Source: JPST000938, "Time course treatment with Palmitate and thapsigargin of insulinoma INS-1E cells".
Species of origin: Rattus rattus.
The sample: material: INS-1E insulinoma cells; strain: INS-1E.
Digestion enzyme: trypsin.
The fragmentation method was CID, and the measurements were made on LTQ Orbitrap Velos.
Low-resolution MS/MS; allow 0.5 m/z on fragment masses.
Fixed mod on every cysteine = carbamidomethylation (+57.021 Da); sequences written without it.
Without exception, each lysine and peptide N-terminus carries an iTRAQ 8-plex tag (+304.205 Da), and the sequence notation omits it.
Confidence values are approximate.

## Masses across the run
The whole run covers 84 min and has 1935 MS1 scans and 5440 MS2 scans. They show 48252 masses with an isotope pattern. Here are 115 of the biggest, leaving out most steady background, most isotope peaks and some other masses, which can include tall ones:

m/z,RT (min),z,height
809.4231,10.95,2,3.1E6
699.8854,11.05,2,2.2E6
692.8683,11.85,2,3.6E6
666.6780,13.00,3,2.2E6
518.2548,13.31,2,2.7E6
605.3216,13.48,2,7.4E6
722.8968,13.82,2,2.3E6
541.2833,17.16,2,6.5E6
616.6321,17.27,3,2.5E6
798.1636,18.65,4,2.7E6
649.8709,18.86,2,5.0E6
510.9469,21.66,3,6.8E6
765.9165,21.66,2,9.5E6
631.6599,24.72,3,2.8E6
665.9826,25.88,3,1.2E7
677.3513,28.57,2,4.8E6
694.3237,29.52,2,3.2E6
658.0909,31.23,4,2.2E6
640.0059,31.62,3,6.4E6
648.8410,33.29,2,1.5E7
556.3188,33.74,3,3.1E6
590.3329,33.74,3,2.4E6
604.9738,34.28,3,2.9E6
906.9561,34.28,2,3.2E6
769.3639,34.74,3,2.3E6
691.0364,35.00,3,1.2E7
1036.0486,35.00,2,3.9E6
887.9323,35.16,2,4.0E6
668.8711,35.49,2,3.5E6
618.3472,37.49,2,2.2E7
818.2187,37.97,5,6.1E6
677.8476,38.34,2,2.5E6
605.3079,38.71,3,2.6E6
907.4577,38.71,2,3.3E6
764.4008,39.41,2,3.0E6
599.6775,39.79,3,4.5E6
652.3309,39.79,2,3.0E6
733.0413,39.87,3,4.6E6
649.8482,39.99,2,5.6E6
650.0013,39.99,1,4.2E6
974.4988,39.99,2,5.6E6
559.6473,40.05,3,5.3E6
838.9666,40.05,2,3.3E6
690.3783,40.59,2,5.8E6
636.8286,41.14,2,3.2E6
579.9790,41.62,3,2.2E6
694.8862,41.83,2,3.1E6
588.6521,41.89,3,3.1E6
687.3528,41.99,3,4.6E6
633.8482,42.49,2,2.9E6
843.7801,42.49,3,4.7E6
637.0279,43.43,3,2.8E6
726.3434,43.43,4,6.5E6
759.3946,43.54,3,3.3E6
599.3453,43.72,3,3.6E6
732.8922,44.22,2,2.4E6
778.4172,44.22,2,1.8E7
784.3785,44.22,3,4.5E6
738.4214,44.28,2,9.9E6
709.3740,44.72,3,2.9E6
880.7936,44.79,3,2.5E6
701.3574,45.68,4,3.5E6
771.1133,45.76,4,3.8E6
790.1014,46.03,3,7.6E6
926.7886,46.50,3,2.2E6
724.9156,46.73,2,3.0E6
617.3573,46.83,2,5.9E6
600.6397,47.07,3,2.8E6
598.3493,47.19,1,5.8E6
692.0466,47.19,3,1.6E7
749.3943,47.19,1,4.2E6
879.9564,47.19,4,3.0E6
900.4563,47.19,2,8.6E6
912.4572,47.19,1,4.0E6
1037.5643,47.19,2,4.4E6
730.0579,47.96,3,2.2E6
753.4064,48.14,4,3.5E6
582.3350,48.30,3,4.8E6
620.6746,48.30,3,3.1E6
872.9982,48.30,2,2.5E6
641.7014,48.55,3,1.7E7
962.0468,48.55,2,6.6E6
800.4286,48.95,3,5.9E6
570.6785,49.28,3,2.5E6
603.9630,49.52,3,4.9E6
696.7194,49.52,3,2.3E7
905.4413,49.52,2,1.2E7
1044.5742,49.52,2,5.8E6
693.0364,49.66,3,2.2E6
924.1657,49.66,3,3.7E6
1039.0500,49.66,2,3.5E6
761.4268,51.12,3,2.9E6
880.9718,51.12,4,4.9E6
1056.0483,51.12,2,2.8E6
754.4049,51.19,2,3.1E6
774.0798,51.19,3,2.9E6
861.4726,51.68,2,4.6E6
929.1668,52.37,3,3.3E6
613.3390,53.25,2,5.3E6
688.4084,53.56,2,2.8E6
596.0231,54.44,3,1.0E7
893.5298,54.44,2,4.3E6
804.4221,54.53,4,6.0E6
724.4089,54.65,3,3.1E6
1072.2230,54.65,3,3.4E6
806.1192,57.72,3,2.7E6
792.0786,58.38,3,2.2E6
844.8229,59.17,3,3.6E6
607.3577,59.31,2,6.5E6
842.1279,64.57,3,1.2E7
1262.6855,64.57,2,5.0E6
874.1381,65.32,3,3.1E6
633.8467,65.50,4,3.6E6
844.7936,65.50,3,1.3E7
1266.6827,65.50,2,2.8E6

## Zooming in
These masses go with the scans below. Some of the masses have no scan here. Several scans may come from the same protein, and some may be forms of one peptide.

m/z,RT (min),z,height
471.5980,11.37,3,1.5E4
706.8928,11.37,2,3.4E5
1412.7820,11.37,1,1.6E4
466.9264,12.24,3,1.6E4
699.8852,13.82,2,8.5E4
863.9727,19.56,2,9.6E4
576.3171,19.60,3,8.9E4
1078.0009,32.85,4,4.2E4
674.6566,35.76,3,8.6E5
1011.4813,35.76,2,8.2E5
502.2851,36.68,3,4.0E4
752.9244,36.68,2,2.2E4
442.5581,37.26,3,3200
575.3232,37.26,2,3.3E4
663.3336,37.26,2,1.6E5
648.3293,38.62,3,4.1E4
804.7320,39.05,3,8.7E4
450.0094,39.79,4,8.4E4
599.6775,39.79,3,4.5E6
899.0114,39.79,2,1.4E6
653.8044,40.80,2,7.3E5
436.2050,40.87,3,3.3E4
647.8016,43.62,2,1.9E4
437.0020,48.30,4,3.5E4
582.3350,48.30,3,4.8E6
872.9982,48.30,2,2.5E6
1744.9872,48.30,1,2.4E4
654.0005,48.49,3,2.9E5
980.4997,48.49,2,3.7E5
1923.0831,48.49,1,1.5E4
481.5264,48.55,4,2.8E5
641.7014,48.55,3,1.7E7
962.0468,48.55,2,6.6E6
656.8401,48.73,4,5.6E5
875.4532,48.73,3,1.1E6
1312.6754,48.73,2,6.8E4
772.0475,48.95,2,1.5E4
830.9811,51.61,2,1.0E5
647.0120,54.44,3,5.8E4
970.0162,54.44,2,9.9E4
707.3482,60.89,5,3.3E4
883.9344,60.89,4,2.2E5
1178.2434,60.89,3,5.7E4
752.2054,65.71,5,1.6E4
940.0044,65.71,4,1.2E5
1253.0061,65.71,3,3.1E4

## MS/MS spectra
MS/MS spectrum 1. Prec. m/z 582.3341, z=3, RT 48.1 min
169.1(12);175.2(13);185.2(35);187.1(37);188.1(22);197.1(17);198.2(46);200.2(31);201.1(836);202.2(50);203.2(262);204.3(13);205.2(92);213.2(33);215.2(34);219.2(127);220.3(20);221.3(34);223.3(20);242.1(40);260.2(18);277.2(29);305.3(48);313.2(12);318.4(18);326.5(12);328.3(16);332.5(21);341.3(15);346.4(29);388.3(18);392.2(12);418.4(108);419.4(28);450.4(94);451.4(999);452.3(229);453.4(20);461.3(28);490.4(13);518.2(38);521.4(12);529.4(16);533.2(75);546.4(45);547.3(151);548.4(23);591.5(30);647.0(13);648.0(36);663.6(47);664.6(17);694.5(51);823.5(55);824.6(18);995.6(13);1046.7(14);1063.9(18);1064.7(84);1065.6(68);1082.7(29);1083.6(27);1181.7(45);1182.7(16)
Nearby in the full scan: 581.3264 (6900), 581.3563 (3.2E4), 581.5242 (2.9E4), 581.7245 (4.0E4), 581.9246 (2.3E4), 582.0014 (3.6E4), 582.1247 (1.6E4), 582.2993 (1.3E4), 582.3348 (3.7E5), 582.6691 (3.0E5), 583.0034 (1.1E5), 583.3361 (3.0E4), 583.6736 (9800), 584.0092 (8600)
Possible identities:
#1 LEFEDGSVLK, probability 0.99
Source protein: Ubiquitin carboxyl-terminal hydrolase isozyme L1 (Uchl1, Q00981, Rattus norvegicus)
Peak assignments: 451.4 (y1), 452.3 (y1 isotope), 547.3 (b2), 418.4 (b1), 1064.7 (b7-H2O), 1065.6 (b7-H2O isotope), 823.5 (b4), 694.5 (b3), 663.6 (y3), 1181.7 (b8), 546.4 (y2-H2O), 648.0 (b9²⁺), 1082.7 (b7), 419.4 (b1 isotope), 548.4 (b2 isotope), 332.5 (y3²⁺), 824.6 (b4 isotope), 664.6 (y3 isotope), 1182.7 (b8 isotope), 995.6 (b6)

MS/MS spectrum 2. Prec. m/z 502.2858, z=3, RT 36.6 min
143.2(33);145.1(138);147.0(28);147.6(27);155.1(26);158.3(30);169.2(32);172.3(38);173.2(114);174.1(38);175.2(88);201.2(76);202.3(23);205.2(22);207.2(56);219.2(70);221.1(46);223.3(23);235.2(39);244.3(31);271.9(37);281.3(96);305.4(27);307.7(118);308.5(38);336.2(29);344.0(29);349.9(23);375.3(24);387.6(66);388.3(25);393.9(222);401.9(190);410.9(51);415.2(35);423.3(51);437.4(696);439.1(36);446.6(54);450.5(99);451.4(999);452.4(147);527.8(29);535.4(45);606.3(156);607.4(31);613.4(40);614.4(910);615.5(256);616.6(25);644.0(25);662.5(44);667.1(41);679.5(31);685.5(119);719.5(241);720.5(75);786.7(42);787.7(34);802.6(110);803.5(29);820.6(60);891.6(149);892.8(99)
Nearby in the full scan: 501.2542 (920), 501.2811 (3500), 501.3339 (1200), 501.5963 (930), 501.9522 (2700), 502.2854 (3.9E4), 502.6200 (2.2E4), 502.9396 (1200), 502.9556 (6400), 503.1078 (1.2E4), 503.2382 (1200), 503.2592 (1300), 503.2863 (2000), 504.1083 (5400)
Possible identities:
#1 DDAITAYK, probability 0.99
Source protein: Polymerase delta-interacting protein 3 (Poldip3, A6HT84, Rattus norvegicus)
Peak assignments: 451.4 (y1), 614.4 (y2), 437.4 (b6-H2O²⁺), 615.5 (y2 isotope), 719.5 (b4), 393.9 (y4²⁺), 401.9 (b5-H2O²⁺), 606.3 (b3), 891.6 (b6), 452.4 (y1 isotope), 685.5 (y3), 307.7 (y2²⁺), 892.8 (b6 isotope), 450.5 (y5²⁺), 720.5 (b4 isotope), 820.6 (b5), 535.4 (b2), 786.7 (y4), 607.4 (b3 isotope), 527.8 (b7²⁺)

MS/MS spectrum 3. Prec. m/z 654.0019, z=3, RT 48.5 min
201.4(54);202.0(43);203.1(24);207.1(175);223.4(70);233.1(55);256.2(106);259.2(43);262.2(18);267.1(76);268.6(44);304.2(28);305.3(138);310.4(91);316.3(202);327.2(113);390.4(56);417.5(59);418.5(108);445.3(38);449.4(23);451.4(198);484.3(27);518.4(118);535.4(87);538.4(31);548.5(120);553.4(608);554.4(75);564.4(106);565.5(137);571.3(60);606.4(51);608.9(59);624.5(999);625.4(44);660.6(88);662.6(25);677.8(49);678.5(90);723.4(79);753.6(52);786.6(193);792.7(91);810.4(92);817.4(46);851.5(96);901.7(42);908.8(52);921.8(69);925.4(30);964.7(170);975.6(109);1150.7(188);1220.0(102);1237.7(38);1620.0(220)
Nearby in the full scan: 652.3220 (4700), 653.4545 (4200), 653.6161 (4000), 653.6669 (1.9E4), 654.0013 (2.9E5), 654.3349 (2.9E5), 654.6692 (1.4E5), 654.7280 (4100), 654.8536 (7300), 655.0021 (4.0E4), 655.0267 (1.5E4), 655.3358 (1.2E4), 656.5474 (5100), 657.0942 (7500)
Possible identities:
#1 GSSISDLADSVAYQSR, probability 0.99
Source protein: A-kinase anchoring protein 9 (Akap9, A0A0G2K548, Rattus norvegicus)
Peak assignments: 624.5 (y5), 553.4 (y4), 1150.7 (b9), 964.7 (b7), 518.4 (b8²⁺ or b3-H2O), 851.5 (b6), 810.4 (y7), 535.4 (y4-H2O), 723.4 (y6), 554.4 (y4 isotope), 390.4 (y3), 606.4 (y5-H2O), 625.4 (y5 isotope), 1237.7 (b10), 925.4 (y8), 449.4 (b2), 262.2 (y2)

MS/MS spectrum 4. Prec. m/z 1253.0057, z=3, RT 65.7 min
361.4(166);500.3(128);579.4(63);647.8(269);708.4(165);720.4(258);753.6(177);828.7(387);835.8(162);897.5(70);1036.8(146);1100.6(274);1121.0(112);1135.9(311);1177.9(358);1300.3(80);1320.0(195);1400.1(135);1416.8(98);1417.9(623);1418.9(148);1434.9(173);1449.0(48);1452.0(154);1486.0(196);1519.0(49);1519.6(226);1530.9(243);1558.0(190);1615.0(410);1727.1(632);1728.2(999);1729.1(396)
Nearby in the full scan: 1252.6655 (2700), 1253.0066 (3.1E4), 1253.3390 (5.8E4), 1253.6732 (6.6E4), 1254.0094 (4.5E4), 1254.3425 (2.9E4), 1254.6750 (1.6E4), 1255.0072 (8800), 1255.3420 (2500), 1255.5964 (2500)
Possible identities:
#1 VAM(ox)NVYELSSAAGLPCEIDPALVVALSSQK, probability 0.90
Source protein: Nck-associated protein 1 (Nckap1, A0A8I5ZXW3, Rattus norvegicus)
Peak assignments: 1727.1 (b14), 1135.9 (y8), 1486.0 (b11), 1320.0 (y10), 753.6 (y4), 1036.8 (y7), 579.4 (y2)

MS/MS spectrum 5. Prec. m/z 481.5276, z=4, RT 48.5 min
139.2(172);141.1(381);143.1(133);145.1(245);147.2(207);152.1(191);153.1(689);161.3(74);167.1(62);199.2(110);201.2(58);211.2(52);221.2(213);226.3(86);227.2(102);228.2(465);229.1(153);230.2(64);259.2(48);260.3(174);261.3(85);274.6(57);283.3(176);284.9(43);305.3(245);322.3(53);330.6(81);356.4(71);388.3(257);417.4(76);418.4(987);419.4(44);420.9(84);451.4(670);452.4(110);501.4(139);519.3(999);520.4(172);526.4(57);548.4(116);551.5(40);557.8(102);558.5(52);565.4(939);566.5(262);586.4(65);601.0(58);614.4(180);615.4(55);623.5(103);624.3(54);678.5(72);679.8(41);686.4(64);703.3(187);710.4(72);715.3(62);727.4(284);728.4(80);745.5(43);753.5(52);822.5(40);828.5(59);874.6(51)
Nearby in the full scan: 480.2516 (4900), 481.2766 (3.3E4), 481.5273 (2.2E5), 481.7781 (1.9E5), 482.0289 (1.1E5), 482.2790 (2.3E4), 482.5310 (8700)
Possible identities:
#1 LTPEEEEILNK, probability 0.99
Source protein: Small ribosomal subunit protein eS8 (Rps8, P62243, Rattus norvegicus)
Peak assignments: 519.3 (b2), 418.4 (b1), 565.4 (y2), 451.4 (y1), 727.4 (b4-H2O), 566.5 (y2 isotope), 703.3 (y9²⁺), 614.4 (b8-H2O²⁺), 283.3 (y2²⁺), 520.4 (b2 isotope), 501.4 (b2-H2O), 548.4 (y2-NH3), 452.4 (y1 isotope), 623.5 (b8²⁺), 557.8 (b7-H2O²⁺), 226.3 (y1²⁺), 728.4 (b4-H2O isotope), 678.5 (y3), 753.5 (y10²⁺), 874.6 (b5), 419.4 (b1 isotope), 745.5 (b4)

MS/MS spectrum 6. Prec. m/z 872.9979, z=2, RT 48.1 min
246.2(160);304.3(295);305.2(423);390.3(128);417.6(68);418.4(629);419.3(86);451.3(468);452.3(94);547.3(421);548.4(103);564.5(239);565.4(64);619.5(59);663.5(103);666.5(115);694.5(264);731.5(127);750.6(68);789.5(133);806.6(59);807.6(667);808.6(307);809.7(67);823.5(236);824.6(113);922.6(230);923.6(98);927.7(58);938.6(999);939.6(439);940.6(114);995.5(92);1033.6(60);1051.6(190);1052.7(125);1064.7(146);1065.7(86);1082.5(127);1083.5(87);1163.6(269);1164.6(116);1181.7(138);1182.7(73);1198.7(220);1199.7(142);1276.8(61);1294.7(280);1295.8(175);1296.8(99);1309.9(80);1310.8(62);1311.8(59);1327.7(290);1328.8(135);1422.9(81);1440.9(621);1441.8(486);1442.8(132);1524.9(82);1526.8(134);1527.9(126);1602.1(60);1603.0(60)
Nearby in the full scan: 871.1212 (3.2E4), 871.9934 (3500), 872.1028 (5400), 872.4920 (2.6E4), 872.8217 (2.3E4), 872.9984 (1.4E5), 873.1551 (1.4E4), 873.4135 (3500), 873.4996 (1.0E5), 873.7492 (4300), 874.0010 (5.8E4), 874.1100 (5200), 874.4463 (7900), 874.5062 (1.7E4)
The same neutral mass as scan 1, in a different charge state and at about the same time. Shared peaks include that scan's b2, b3, b4, b6, b7, b8, y1 and y3.
Possible identities:
#1 LEFEDGSVLK, probability 0.99
Source protein: Ubiquitin carboxyl-terminal hydrolase isozyme L1 (Uchl1, Q00981, Rattus norvegicus)
Peak assignments: 938.6 (b5), 807.6 (y5), 418.4 (b1), 451.3 (y1), 939.6 (b5 isotope), 547.3 (b2), 808.6 (y5 isotope), 1327.7 (y9), 1294.7 (b9), 1163.6 (b8-H2O), 694.5 (b3), 564.5 (y2), 823.5 (b4), 922.6 (y6), 1198.7 (y8), 1051.6 (y7), 1295.8 (b9 isotope), 1064.7 (b7-H2O), 1199.7 (y8 isotope), 1181.7 (b8), 1328.8 (y9 isotope), 789.5 (y5-H2O), 390.3 (a1), 1082.5 (b7), 1052.7 (y7 isotope), 1164.6 (b8-H2O isotope), 666.5 (a3), 824.6 (b4 isotope), 663.5 (y3), 548.4 (b2 isotope), 923.6 (y6 isotope), 452.3 (y1 isotope), 995.5 (b6), 1083.5 (b7 isotope), 1065.7 (b7-H2O isotope), 419.3 (b1 isotope), 1182.7 (b8 isotope), 750.6 (y4), 565.4 (y2 isotope), 1276.8 (b9-H2O), 1033.6 (y7-H2O)

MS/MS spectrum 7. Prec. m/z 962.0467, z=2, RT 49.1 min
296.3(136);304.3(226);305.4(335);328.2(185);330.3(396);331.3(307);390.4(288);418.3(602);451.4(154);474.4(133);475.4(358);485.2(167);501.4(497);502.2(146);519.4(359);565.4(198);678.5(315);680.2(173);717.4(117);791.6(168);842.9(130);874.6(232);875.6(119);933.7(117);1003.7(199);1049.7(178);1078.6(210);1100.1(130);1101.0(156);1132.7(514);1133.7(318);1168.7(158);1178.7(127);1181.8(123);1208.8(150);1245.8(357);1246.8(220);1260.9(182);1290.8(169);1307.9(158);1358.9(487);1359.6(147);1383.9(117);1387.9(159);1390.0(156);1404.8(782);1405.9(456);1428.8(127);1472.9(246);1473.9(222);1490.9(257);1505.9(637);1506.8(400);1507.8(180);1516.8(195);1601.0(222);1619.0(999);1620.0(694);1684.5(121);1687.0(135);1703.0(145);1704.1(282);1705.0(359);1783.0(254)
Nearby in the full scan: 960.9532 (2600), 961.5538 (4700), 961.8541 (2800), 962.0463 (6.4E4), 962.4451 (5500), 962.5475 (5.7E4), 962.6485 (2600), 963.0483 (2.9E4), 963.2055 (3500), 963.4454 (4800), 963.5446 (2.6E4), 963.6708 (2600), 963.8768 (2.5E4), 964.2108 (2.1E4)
Same neutral mass as scan 5, at another charge. The peaks in common include that scan's b1, b2, b5, y1, y2 and y3.
Possible identities:
#1 LTPEEEEILNK, probability 0.99
Source protein: Small ribosomal subunit protein eS8 (Rps8, P62243, Rattus norvegicus)
Peak assignments: 1404.8 (y9), 1505.9 (y10), 418.3 (b1), 1132.7 (b7), 501.4 (b2-H2O), 1358.9 (b9), 1405.9 (y9 isotope), 1506.8 (y10 isotope), 519.4 (b2), 1245.8 (b8), 1133.7 (b7 isotope), 678.5 (y3), 390.4 (a1), 1472.9 (b10), 874.6 (b5), 1473.9 (b10 isotope), 1246.8 (b8 isotope), 1003.7 (b6), 565.4 (y2), 1049.7 (y6), 1290.8 (y8-NH3), 791.6 (y4), 1387.9 (y9-NH3), 1307.9 (y8), 451.4 (y1), 502.2 (b2-H2O isotope), 1178.7 (y7), 875.6 (b5 isotope)

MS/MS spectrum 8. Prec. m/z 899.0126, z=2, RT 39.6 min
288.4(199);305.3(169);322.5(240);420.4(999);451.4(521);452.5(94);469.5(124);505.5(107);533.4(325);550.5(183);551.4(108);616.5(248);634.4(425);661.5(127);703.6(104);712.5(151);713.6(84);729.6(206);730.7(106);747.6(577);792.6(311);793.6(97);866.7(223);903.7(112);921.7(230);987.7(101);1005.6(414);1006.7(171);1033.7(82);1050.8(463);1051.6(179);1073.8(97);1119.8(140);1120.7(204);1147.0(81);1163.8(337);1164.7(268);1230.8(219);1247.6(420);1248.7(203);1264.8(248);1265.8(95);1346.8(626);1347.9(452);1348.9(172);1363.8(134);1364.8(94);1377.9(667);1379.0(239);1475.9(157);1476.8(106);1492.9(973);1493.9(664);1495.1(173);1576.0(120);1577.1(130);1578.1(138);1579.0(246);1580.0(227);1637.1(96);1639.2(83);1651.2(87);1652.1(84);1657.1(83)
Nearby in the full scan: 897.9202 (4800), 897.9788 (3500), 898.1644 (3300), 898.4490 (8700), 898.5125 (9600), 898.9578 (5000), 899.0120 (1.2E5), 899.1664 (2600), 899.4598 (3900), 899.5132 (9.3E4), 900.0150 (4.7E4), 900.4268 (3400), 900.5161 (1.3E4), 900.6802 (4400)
Possible identities:
#1 DLTLEENQVK, probability 0.99
Source protein: Structural maintenance of chromosomes protein 1A (Smc1a, Q9Z1M9, Rattus norvegicus)
Peak assignments: 420.4 (b1), 1377.9 (y9), 1346.8 (b9), 747.6 (b4), 451.4 (y1), 1050.8 (y6), 1347.9 (b9 isotope), 634.4 (b3), 1247.6 (b8), 1005.6 (b6), 1163.8 (y7), 533.4 (b2), 792.6 (y4), 1164.7 (y7 isotope), 616.5 (b3-H2O), 1264.8 (y8), 1379.0 (y9 isotope), 921.7 (y5), 1230.8 (b8-NH3), 729.6 (b4-H2O), 1248.7 (b8 isotope), 550.5 (y2), 1051.6 (y6 isotope), 1006.7 (b6 isotope), 1119.8 (b7), 661.5 (y3-NH3), 505.5 (a2), 730.7 (b4-H2O isotope), 987.7 (b6-H2O), 793.6 (y4 isotope), 1265.8 (y8 isotope), 452.5 (y1 isotope), 1033.7 (y6-NH3)

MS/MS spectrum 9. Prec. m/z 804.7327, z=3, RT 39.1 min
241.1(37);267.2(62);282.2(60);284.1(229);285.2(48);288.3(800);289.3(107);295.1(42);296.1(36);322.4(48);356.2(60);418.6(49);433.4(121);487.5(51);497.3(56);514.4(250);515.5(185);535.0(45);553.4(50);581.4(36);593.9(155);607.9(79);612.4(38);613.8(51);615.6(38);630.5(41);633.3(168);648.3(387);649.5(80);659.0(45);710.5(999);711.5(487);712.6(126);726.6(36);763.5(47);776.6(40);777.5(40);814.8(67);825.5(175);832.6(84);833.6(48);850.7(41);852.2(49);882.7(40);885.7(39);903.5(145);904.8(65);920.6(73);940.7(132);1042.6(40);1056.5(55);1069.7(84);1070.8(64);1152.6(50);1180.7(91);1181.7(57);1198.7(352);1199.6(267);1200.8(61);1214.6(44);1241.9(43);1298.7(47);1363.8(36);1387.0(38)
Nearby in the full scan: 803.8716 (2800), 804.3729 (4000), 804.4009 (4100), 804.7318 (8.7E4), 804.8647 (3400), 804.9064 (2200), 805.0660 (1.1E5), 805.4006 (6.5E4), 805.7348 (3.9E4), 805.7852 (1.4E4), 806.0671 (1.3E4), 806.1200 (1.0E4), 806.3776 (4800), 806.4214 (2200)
Possible identities: no peptide assigned

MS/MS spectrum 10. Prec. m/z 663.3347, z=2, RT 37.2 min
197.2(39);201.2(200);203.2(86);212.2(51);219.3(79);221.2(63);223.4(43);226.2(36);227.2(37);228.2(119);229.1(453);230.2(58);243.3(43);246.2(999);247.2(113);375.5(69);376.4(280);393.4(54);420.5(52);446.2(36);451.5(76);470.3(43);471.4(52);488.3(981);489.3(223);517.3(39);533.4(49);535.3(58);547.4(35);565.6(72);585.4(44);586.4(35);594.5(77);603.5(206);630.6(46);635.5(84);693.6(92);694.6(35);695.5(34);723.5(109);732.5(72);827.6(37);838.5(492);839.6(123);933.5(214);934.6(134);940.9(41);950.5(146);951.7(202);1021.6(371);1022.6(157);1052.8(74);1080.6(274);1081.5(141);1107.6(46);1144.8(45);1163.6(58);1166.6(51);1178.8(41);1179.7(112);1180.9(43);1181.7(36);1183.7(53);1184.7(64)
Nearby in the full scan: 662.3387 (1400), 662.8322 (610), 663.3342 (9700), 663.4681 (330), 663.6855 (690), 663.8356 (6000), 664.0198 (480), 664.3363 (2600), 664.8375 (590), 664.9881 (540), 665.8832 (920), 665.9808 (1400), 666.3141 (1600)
Possible identities:
#1 AW(diox)EDLEAR, probability 0.90
Source protein: Centrosomal protein 170B (Cep170b, D4A1G8, Rattus norvegicus)
Peak assignments: 246.2 (y2), 488.3 (y4), 838.5 (b4), 376.4 (b1), 1080.6 (b6), 489.3 (y4 isotope), 933.5 (y7-NH3 or b5-H2O), 603.5 (y5), 951.7 (b5), 950.5 (y7), 1081.5 (b6 isotope), 839.6 (b4 isotope), 228.2 (y2-H2O), 723.5 (b3), 594.5 (b2), 732.5 (y6), 471.4 (y4-NH3), 585.4 (y5-H2O), 470.3 (y4-H2O)

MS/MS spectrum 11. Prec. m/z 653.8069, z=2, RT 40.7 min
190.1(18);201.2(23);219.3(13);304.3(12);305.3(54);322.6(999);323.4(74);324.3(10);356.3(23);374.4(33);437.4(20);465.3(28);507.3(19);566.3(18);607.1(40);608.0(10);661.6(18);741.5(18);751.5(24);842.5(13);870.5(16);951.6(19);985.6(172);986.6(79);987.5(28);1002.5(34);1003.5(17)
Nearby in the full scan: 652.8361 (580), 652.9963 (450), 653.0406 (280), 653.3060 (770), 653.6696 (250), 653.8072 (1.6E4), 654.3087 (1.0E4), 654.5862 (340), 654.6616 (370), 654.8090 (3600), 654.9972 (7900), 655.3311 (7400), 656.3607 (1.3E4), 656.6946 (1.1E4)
Possible identities:
#1 CFEEDFR, probability 0.95
Source protein: Striatin-interacting protein 1 (Strip1, G3V8E2, Rattus norvegicus)
Peak assignments: 322.6 (y2), 985.6 (b5), 986.6 (b5 isotope), 305.3 (y2-NH3), 465.3 (b1), 741.5 (b3), 870.5 (b4), 304.3 (y2-H2O)

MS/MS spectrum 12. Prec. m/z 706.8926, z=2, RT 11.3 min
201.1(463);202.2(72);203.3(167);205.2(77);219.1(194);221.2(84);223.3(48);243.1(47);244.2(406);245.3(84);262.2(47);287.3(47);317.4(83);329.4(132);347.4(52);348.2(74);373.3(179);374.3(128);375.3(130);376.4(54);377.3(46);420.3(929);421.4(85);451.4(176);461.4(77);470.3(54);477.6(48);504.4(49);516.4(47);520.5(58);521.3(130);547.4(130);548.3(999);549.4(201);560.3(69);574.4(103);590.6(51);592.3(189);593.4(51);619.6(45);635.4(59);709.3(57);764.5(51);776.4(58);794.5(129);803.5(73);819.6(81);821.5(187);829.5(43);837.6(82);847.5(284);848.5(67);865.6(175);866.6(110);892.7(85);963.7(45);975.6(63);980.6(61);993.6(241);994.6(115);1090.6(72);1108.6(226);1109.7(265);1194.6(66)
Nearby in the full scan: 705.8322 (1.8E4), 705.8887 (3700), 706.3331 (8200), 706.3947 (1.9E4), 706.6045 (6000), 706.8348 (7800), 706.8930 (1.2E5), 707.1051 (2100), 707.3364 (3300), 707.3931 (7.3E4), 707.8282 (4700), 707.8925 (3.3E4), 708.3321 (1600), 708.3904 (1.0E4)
Possible identities:
#1 DTADSAPK, probability 0.99
Source protein: Platelet-derived growth factor receptor-like protein (Pdgfrl, Q5RJP7, Rattus norvegicus)
Peak assignments: 548.3 (y2), 420.3 (b1), 847.5 (b6-H2O), 993.6 (y7), 549.4 (y2 isotope), 592.3 (b3), 821.5 (y5), 451.4 (y1), 865.6 (b6), 521.3 (b2), 794.5 (b5), 994.6 (y7 isotope), 866.6 (b6 isotope), 574.4 (b3-H2O), 892.7 (y6), 421.4 (b1 isotope), 803.5 (y5-H2O), 848.5 (b6-H2O isotope), 975.6 (y7-H2O), 776.4 (b5-H2O), 593.4 (b3 isotope), 619.6 (y3)

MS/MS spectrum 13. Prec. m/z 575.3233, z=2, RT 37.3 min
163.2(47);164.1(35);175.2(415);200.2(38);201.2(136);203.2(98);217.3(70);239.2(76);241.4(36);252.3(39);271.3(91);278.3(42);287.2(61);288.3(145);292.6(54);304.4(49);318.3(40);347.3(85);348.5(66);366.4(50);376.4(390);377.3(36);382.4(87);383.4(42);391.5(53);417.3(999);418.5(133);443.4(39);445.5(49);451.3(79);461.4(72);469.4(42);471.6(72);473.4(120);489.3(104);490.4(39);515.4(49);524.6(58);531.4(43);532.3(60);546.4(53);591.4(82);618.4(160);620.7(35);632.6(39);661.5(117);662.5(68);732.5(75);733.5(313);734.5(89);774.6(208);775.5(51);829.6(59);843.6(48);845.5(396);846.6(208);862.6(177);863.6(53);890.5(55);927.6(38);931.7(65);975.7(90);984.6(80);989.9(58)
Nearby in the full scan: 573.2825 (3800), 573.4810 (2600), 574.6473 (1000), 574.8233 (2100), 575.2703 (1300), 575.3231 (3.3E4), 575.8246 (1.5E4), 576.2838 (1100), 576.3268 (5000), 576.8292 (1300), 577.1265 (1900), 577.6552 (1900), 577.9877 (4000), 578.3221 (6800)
Possible identities:
#1 ALEDIER, probability 0.50
#2 ALEDLER, probability 0.50
These differ only by I and L, which have the same mass.
Source protein: Kinesin light chain 3 (Klc3, Q68G30, Rattus norvegicus) (or a close relative)
Peak assignments for the first candidate: 417.3 (y3), 175.2 (y1), 376.4 (b1), 733.5 (b4), 774.6 (y6), 618.4 (b3), 661.5 (y5), 489.3 (b2), 975.7 (b6), 734.5 (b4 isotope), 461.4 (a2), 287.2 (y2-NH3), 532.3 (y4), 775.5 (y6 isotope), 304.4 (y2), 515.4 (y4-NH3), 490.4 (b2 isotope), 377.3 (b1 isotope)

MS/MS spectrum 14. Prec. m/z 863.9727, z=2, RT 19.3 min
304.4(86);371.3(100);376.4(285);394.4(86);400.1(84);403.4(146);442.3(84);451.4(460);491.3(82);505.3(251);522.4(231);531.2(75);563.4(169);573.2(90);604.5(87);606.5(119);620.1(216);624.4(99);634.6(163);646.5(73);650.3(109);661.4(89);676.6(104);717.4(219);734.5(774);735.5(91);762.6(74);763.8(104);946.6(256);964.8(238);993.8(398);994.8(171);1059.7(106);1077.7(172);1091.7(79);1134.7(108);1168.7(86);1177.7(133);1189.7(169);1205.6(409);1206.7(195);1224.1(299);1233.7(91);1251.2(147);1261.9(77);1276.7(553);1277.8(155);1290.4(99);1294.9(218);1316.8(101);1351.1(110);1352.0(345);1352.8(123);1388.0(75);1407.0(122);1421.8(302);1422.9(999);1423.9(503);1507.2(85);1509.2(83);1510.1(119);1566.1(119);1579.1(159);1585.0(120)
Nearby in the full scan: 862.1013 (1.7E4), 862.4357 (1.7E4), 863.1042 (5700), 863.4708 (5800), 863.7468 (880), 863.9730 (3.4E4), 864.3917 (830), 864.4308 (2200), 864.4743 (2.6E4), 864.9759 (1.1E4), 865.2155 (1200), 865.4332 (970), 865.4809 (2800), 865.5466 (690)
Possible identities:
#1 AENDETLQAK, probability 0.99
Source protein: Treacher Collins Franceschetti syndrome 1, homolog (Predicted), isoform CRA_a (Tcof1_predicted, A6IXE0, Rattus norvegicus)
Peak assignments: 734.5 (b4), 1276.7 (b9), 451.4 (y1), 1205.6 (b8), 993.8 (y6), 1352.0 (y9), 376.4 (b1), 946.6 (b6-H2O), 505.3 (b2), 964.8 (b6), 522.4 (y2), 717.4 (b4-NH3), 1206.7 (b8 isotope), 1077.7 (b7), 994.8 (y6 isotope), 1277.8 (b9 isotope), 1352.8 (y9 isotope), 650.3 (y3), 1059.7 (b7-H2O), 763.8 (y4), 676.6 (y9²⁺), 735.5 (b4 isotope), 1091.7 (y7-NH3)

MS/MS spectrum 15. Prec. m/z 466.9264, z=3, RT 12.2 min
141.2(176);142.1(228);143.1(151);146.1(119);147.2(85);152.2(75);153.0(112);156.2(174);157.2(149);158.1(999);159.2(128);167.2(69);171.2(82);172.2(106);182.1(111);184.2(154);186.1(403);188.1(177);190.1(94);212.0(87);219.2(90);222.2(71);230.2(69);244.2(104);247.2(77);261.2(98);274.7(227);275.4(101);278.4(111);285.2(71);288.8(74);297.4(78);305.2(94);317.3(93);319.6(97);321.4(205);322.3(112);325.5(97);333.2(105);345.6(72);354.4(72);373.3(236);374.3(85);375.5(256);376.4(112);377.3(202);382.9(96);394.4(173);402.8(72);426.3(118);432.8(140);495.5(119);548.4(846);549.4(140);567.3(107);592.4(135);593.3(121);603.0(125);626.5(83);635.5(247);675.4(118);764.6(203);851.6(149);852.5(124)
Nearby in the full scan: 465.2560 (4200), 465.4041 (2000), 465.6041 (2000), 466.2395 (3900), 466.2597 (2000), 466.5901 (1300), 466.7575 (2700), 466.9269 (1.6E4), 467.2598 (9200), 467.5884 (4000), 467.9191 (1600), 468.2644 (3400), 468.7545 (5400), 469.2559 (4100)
Possible identities:
#1 QDSESPK, probability 0.90
Source protein: Zinc finger protein 800 (Zfp800, A0A0G2JY61, Rattus norvegicus)
Peak assignments: 548.4 (b2 or y2), 635.5 (y3 or b3), 764.6 (y4 or b4), 851.6 (y5 or b5), 426.3 (y5²⁺ or b5²⁺), 382.9 (b4²⁺ or y4²⁺)

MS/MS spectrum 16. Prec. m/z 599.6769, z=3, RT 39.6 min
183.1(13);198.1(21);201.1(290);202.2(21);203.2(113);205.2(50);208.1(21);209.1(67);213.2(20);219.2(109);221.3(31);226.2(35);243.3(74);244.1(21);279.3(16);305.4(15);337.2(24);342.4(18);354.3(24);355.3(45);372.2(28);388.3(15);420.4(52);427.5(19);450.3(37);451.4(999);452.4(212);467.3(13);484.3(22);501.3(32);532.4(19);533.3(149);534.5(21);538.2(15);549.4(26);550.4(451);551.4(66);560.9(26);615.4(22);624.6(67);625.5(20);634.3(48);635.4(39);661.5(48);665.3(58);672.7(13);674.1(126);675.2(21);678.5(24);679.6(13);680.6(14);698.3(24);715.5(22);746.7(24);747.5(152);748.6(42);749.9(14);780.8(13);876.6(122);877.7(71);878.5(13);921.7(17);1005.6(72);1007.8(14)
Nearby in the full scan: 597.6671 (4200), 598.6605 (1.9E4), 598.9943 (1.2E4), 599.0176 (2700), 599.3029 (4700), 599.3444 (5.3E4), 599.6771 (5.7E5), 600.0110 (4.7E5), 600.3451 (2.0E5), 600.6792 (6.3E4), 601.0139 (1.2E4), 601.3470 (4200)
Same neutral mass as scan 8, at another charge and at about the same time. Shared peaks include that scan's b1, b2, b3, b4, b6, y1 and y2.
Possible identities:
#1 DLTLEENQVK, probability 0.99
Source protein: Structural maintenance of chromosomes protein 1A (Smc1a, Q9Z1M9, Rattus norvegicus)
Peak assignments: 451.4 (y1), 550.4 (y2), 452.4 (y1 isotope), 747.5 (b4), 533.3 (b2), 674.1 (b9²⁺), 876.6 (b5), 1005.6 (b6), 877.7 (b5 isotope), 420.4 (b1), 634.3 (b3), 661.5 (y3-NH3), 748.6 (b4 isotope), 226.2 (y1²⁺), 678.5 (y3), 679.6 (y3 isotope)

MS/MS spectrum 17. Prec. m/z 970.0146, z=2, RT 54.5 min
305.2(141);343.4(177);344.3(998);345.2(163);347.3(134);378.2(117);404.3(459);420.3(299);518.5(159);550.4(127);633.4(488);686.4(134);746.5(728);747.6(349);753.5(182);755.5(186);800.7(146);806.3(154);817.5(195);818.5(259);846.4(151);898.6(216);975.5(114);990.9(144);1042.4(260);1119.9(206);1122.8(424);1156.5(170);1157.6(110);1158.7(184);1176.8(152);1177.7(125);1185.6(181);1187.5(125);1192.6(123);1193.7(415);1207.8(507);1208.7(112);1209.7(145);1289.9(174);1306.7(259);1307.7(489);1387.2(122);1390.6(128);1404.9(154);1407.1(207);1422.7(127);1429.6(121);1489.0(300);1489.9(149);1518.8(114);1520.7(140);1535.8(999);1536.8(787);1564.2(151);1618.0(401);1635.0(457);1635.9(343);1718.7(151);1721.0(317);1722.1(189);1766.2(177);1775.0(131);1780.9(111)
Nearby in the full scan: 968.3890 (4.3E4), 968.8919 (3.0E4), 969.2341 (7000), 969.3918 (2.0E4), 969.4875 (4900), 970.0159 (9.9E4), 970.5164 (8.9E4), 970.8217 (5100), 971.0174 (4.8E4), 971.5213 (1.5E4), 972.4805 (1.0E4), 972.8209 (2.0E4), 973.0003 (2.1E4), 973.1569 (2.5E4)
Possible identities:
#1 VNDVNEFAPVFVER, probability 0.99
Source protein: Calsyntenin-3 (Clstn3, Q8R553, Rattus norvegicus)
Peak assignments: 1535.8 (y13), 746.5 (y6), 1207.8 (y10), 633.4 (b3), 404.3 (b1), 1122.8 (b7), 1193.7 (b8), 747.6 (y6 isotope), 818.5 (a5), 1306.7 (y11), 817.5 (y7), 518.5 (b2), 846.4 (b5), 550.4 (y4), 975.5 (b6), 1518.8 (y13-NH3 or b11-H2O), 1208.7 (y10 isotope)

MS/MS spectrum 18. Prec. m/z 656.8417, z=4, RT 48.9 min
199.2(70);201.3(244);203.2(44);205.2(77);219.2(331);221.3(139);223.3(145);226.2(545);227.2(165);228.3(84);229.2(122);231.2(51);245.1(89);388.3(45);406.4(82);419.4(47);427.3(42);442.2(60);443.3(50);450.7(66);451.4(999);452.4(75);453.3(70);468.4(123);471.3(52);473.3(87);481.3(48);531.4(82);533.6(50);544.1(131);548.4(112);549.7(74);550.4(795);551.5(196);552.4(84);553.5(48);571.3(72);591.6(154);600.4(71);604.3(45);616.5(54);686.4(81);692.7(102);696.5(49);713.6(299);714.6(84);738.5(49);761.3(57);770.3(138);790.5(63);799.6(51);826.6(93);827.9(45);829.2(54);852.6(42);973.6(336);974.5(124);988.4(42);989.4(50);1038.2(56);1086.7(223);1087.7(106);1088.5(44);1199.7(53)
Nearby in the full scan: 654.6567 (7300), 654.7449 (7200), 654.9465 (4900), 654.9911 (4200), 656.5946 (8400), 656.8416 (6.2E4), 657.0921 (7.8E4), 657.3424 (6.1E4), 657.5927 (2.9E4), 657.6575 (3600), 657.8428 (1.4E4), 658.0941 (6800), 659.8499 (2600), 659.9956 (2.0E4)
Possible identities:
#1 YQDDFLLDESECRVVK, probability 0.99
Source protein: Serine/threonine-protein kinase DCLK1 (Dclk1, A0A8I5ZWQ8, Rattus norvegicus)
Peak assignments: 451.4 (y1), 550.4 (y2), 226.2 (y1²⁺), 973.6 (b5), 713.6 (y9²⁺ or b9-H2O²⁺), 1086.7 (b6), 551.5 (y2 isotope), 591.6 (y7²⁺), 770.3 (y10²⁺), 544.1 (b6²⁺), 974.5 (b5 isotope), 468.4 (b1), 826.6 (y11²⁺ or b4), 452.4 (y1 isotope), 1038.2 (b14²⁺), 1199.7 (b7)

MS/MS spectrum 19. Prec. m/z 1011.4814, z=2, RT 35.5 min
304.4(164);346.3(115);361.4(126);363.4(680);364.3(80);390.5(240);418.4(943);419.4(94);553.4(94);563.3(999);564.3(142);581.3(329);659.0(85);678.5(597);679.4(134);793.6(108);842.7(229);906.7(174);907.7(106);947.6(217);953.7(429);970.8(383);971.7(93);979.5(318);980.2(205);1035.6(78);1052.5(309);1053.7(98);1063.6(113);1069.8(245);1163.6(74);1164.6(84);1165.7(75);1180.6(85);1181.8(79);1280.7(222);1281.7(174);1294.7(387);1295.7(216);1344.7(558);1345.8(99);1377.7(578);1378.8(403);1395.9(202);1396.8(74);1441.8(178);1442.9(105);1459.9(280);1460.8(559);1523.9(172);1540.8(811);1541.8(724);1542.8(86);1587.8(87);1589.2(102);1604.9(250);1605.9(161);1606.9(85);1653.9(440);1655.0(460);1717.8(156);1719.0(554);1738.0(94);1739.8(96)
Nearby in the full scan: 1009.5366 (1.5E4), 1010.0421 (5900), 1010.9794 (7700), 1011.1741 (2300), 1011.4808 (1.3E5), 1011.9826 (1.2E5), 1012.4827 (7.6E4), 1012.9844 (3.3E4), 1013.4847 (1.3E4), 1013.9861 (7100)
Possible identities:
#1 IYM(ox)NQVCDDTVTSR, probability 0.99
Source protein: Armadillo repeat-containing X-linked protein 3 (Armcx3, Q5XID7, Rattus norvegicus)
Peak assignments: 563.3 (y5), 418.4 (b1), 363.4 (y3), 678.5 (y6), 1344.7 (b8), 953.7 (y8), 1294.7 (y11), 970.8 (b5), 581.3 (b2), 1052.5 (y9), 1459.9 (b9), 1604.9 (y13), 1069.8 (b6), 390.5 (a1), 842.7 (b4), 1295.7 (y11 isotope), 1441.8 (y12 or b9-H2O), 1605.9 (y13 isotope), 564.3 (y5 isotope), 679.4 (y6 isotope), 346.3 (y3-NH3), 793.6 (y7), 1345.8 (b8 isotope), 1053.7 (y9 isotope), 419.4 (b1 isotope), 553.4 (a2), 971.7 (b5 isotope), 1587.8 (y13-NH3), 1180.6 (y10), 364.3 (y3 isotope), 1181.8 (y10 isotope), 1035.6 (y9-NH3), 1163.6 (y10-NH3)

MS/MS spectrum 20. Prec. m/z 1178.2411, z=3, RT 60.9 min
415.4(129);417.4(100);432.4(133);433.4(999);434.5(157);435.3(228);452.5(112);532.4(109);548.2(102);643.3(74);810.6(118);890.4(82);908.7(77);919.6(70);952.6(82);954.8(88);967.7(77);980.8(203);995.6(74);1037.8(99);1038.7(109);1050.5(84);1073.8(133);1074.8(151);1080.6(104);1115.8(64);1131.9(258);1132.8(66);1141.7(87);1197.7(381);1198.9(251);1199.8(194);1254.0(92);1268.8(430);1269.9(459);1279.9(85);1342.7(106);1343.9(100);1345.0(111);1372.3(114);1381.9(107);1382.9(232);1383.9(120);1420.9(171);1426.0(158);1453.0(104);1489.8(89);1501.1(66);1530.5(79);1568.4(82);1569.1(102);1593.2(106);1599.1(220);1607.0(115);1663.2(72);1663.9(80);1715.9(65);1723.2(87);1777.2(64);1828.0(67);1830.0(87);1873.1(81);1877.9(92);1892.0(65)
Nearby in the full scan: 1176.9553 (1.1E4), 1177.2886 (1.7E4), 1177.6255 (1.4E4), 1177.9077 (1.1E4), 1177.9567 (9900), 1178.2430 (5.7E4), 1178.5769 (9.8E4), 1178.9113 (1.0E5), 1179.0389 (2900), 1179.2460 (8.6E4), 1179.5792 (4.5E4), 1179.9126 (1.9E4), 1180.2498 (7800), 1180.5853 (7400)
Possible identities:
#1 QVM(ox)CLQDFFGDDDIFIACGPEKFR, probability 0.99
Source protein: Serine/threonine-protein kinase DCLK1 (Dclk1, A0A8I5ZWQ8, Rattus norvegicus)
Peak assignments: 433.4 (b1), 1268.8 (y8), 1197.7 (y7), 980.8 (y5), 434.5 (b1 isotope), 532.4 (b2), 1381.9 (y9), 1342.7 (b8), 1080.6 (b6), 1343.9 (b8 isotope), 1037.8 (y6), 1489.8 (b9), 952.6 (b5), 1501.1 (y22²⁺), 1892.0 (b13)

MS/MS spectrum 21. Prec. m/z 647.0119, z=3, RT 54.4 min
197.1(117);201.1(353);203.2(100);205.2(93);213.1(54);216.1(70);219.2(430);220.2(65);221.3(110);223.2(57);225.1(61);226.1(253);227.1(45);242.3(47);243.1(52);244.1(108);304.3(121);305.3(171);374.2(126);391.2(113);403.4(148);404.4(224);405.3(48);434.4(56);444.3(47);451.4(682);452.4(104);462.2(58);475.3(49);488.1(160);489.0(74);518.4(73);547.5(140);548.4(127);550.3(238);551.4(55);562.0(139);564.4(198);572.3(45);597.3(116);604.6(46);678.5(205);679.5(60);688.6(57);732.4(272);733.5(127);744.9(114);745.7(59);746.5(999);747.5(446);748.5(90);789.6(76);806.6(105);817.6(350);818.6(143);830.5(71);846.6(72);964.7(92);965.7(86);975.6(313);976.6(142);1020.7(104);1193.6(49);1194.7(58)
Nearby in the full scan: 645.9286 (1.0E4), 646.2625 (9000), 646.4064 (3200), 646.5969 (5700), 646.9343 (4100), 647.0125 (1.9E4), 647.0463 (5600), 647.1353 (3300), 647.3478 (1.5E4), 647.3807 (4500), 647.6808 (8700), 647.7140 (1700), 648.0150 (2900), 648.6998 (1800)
Same neutral mass as scan 17, in a different charge state and at about the same time. Recurring here: scan 17's b1, b2, b5, b6, b8, y4, y6 and y7.
Possible identities:
#1 VNDVNEFAPVFVER, probability 0.99
Source protein: Calsyntenin-3 (Clstn3, Q8R553, Rattus norvegicus)
Peak assignments: 746.5 (y6), 747.5 (y6 isotope), 817.6 (y7), 975.6 (b6), 732.4 (b4), 550.3 (y4), 404.4 (b1), 403.4 (y3), 976.6 (b6 isotope), 547.5 (y9²⁺), 562.0 (b7²⁺), 733.5 (b4 isotope), 304.3 (y2), 597.3 (b8²⁺), 964.7 (y8), 518.4 (b2), 846.6 (b5), 551.4 (y4 isotope), 1193.6 (b8), 405.3 (b1 isotope), 604.6 (y10²⁺)

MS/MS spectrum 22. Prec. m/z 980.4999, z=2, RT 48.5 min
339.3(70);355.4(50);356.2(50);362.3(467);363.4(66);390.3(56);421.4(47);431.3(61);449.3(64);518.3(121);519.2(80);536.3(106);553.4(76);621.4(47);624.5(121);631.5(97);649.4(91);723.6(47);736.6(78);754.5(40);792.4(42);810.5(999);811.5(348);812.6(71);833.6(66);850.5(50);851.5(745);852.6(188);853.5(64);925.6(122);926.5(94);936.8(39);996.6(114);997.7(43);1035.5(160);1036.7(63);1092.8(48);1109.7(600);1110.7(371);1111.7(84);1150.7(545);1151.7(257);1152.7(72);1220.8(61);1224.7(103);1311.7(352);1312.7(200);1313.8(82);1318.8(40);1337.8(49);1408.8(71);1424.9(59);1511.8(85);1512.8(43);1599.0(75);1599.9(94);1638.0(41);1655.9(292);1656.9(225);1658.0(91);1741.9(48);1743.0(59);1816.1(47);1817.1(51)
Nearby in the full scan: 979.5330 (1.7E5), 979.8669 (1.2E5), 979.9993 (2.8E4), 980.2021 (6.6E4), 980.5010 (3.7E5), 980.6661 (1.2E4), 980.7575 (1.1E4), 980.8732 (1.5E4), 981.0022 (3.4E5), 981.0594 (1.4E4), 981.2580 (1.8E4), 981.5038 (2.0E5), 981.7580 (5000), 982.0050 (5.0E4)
Same neutral mass as scan 3, in a different charge state and at about the same time. Recurring here: that scan's b6, b9, y3, y4, y5, y6, y7 and y8.
Possible identities:
#1 GSSISDLADSVAYQSR, probability 0.99
Source protein: A-kinase anchoring protein 9 (Akap9, A0A0G2K548, Rattus norvegicus)
Peak assignments: 810.5 (y7), 851.5 (b6), 1109.7 (y10), 1150.7 (b9), 362.3 (b1), 1110.7 (y10 isotope), 1311.7 (y12), 811.5 (y7 isotope), 1151.7 (b9 isotope), 1312.7 (y12 isotope), 852.6 (b6 isotope), 925.6 (y8), 518.3 (b3-H2O), 624.5 (y5), 996.6 (y9), 536.3 (b3 or y4-NH3), 1224.7 (y11), 631.5 (b4-H2O), 649.4 (b4), 1511.8 (y14), 736.6 (b5), 553.4 (y4), 1599.0 (y15), 363.4 (b1 isotope), 833.6 (b6-H2O), 449.3 (b2), 431.3 (b2-H2O), 1424.9 (y13), 390.3 (y3), 621.4 (a4), 723.6 (y6), 421.4 (a2), 1512.8 (y14 isotope), 997.7 (y9 isotope), 792.4 (y7-H2O), 1318.8 (b11-H2O)

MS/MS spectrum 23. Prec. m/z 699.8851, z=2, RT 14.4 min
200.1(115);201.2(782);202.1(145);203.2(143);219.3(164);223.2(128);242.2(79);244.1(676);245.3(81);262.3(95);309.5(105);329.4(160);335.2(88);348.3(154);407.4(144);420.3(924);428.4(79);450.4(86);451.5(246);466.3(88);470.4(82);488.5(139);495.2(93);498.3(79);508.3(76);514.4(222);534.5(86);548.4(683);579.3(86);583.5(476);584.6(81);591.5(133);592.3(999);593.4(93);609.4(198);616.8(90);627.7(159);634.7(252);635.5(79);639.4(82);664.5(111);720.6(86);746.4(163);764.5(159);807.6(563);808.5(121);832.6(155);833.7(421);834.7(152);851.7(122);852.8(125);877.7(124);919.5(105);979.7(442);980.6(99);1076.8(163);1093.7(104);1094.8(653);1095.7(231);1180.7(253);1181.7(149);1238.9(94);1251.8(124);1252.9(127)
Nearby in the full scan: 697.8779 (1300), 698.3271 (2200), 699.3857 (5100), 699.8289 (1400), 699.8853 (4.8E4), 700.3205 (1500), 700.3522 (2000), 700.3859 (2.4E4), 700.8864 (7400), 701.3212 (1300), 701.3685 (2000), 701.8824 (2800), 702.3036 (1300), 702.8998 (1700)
Possible identities:
#1 QDSESPK, probability 0.60
#2 DQSESPK, probability 0.15
These differ by one swap of neighbours.
Source protein: Zinc finger protein 800 (Zfp800, A0A0G2JY61, Rattus norvegicus), if the peptide is right
Peak assignments for the first candidate: 548.4 (y2 or b2), 451.5 (y1), 746.4 (b4-H2O or y4-H2O), 764.5 (b4 or y4), 851.7 (y5)

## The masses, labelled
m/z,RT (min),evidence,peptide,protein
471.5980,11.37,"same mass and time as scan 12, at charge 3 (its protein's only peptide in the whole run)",DTADSAPK,Pdgfrl (rests on one peptide)
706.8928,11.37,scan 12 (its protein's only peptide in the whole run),DTADSAPK,Pdgfrl (rests on one peptide)
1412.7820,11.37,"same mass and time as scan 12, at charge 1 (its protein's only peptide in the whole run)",DTADSAPK,Pdgfrl (rests on one peptide)
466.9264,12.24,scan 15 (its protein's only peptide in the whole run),QDSESPK,Zfp800 (rests on one peptide)
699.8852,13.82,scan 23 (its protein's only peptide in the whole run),QDSESPK (uncertain),"Zfp800, if the peptide is right (rests on one peptide)"
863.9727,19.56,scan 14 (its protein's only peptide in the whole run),AENDETLQAK,"Treacher Collins Franceschetti syndrome 1, homolog (Predicted), isoform CRA_a (A6IXE0) (rests on one peptide)"
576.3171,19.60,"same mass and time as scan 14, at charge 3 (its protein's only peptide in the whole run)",AENDETLQAK,"Treacher Collins Franceschetti syndrome 1, homolog (Predicted), isoform CRA_a (A6IXE0) (rests on one peptide)"
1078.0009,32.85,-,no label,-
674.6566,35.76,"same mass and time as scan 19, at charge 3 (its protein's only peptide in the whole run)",IYM(ox)NQVCDDTVTSR,Armcx3 (rests on one peptide)
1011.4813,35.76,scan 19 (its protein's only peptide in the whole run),IYM(ox)NQVCDDTVTSR,Armcx3 (rests on one peptide)
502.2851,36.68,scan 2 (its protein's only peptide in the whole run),DDAITAYK,Poldip3 (rests on one peptide)
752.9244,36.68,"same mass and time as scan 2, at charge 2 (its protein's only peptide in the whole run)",DDAITAYK,Poldip3 (rests on one peptide)
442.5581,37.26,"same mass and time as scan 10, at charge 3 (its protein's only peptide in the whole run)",AW(diox)EDLEAR,Cep170b (rests on one peptide)
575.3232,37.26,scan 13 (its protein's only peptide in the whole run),ALEDIER (I or L uncertain),Klc3 (or a close relative) (rests on one peptide)
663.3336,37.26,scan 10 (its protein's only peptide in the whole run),AW(diox)EDLEAR,Cep170b (rests on one peptide)
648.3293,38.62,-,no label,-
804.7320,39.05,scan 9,no label,-
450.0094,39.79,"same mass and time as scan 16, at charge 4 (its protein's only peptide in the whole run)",DLTLEENQVK,Smc1a (rests on one peptide)
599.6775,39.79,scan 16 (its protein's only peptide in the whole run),DLTLEENQVK,Smc1a (rests on one peptide)
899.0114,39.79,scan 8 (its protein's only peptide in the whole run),DLTLEENQVK,Smc1a (rests on one peptide)
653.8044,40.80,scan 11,CFEEDFR,Strip1
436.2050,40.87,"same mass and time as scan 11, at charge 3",CFEEDFR,Strip1
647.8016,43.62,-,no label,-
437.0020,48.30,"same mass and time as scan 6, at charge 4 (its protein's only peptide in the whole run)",LEFEDGSVLK,Uchl1 (rests on one peptide)
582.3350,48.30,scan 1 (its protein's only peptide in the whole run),LEFEDGSVLK,Uchl1 (rests on one peptide)
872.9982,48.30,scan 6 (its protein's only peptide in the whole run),LEFEDGSVLK,Uchl1 (rests on one peptide)
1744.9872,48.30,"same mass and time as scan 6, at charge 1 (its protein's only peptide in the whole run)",LEFEDGSVLK,Uchl1 (rests on one peptide)
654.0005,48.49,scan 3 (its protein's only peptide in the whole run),GSSISDLADSVAYQSR,Akap9 (rests on one peptide)
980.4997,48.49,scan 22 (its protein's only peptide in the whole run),GSSISDLADSVAYQSR,Akap9 (rests on one peptide)
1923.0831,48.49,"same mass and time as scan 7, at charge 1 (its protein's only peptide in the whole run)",LTPEEEEILNK,Rps8 (rests on one peptide)
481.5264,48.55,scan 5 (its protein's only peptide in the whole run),LTPEEEEILNK,Rps8 (rests on one peptide)
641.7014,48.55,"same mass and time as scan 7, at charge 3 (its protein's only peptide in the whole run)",LTPEEEEILNK,Rps8 (rests on one peptide)
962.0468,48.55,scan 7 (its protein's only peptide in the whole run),LTPEEEEILNK,Rps8 (rests on one peptide)
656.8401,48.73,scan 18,YQDDFLLDESECRVVK,Dclk1
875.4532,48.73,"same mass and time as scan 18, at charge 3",YQDDFLLDESECRVVK,Dclk1
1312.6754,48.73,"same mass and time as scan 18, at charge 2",YQDDFLLDESECRVVK,Dclk1
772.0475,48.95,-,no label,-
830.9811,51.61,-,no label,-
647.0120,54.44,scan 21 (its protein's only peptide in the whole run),VNDVNEFAPVFVER,Clstn3 (rests on one peptide)
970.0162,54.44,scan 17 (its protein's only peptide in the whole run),VNDVNEFAPVFVER,Clstn3 (rests on one peptide)
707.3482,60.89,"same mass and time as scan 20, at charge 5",QVM(ox)CLQDFFGDDDIFIACGPEKFR,Dclk1
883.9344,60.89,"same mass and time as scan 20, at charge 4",QVM(ox)CLQDFFGDDDIFIACGPEKFR,Dclk1
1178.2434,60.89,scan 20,QVM(ox)CLQDFFGDDDIFIACGPEKFR,Dclk1
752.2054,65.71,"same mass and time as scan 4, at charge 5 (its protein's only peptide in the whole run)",VAM(ox)NVYELSSAAGLPCEIDPALVVALSSQK,Nckap1 (rests on one peptide)
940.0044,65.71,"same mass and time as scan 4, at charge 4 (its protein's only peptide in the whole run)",VAM(ox)NVYELSSAAGLPCEIDPALVVALSSQK,Nckap1 (rests on one peptide)
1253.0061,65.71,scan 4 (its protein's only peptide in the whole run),VAM(ox)NVYELSSAAGLPCEIDPALVVALSSQK,Nckap1 (rests on one peptide)

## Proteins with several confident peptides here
- Scans 18 and 20: 2 peptides of Serine/threonine-protein kinase DCLK1 (Dclk1, A0A8I5ZWQ8, Rattus norvegicus). These scans cover residues 241-280 of its 756 residues.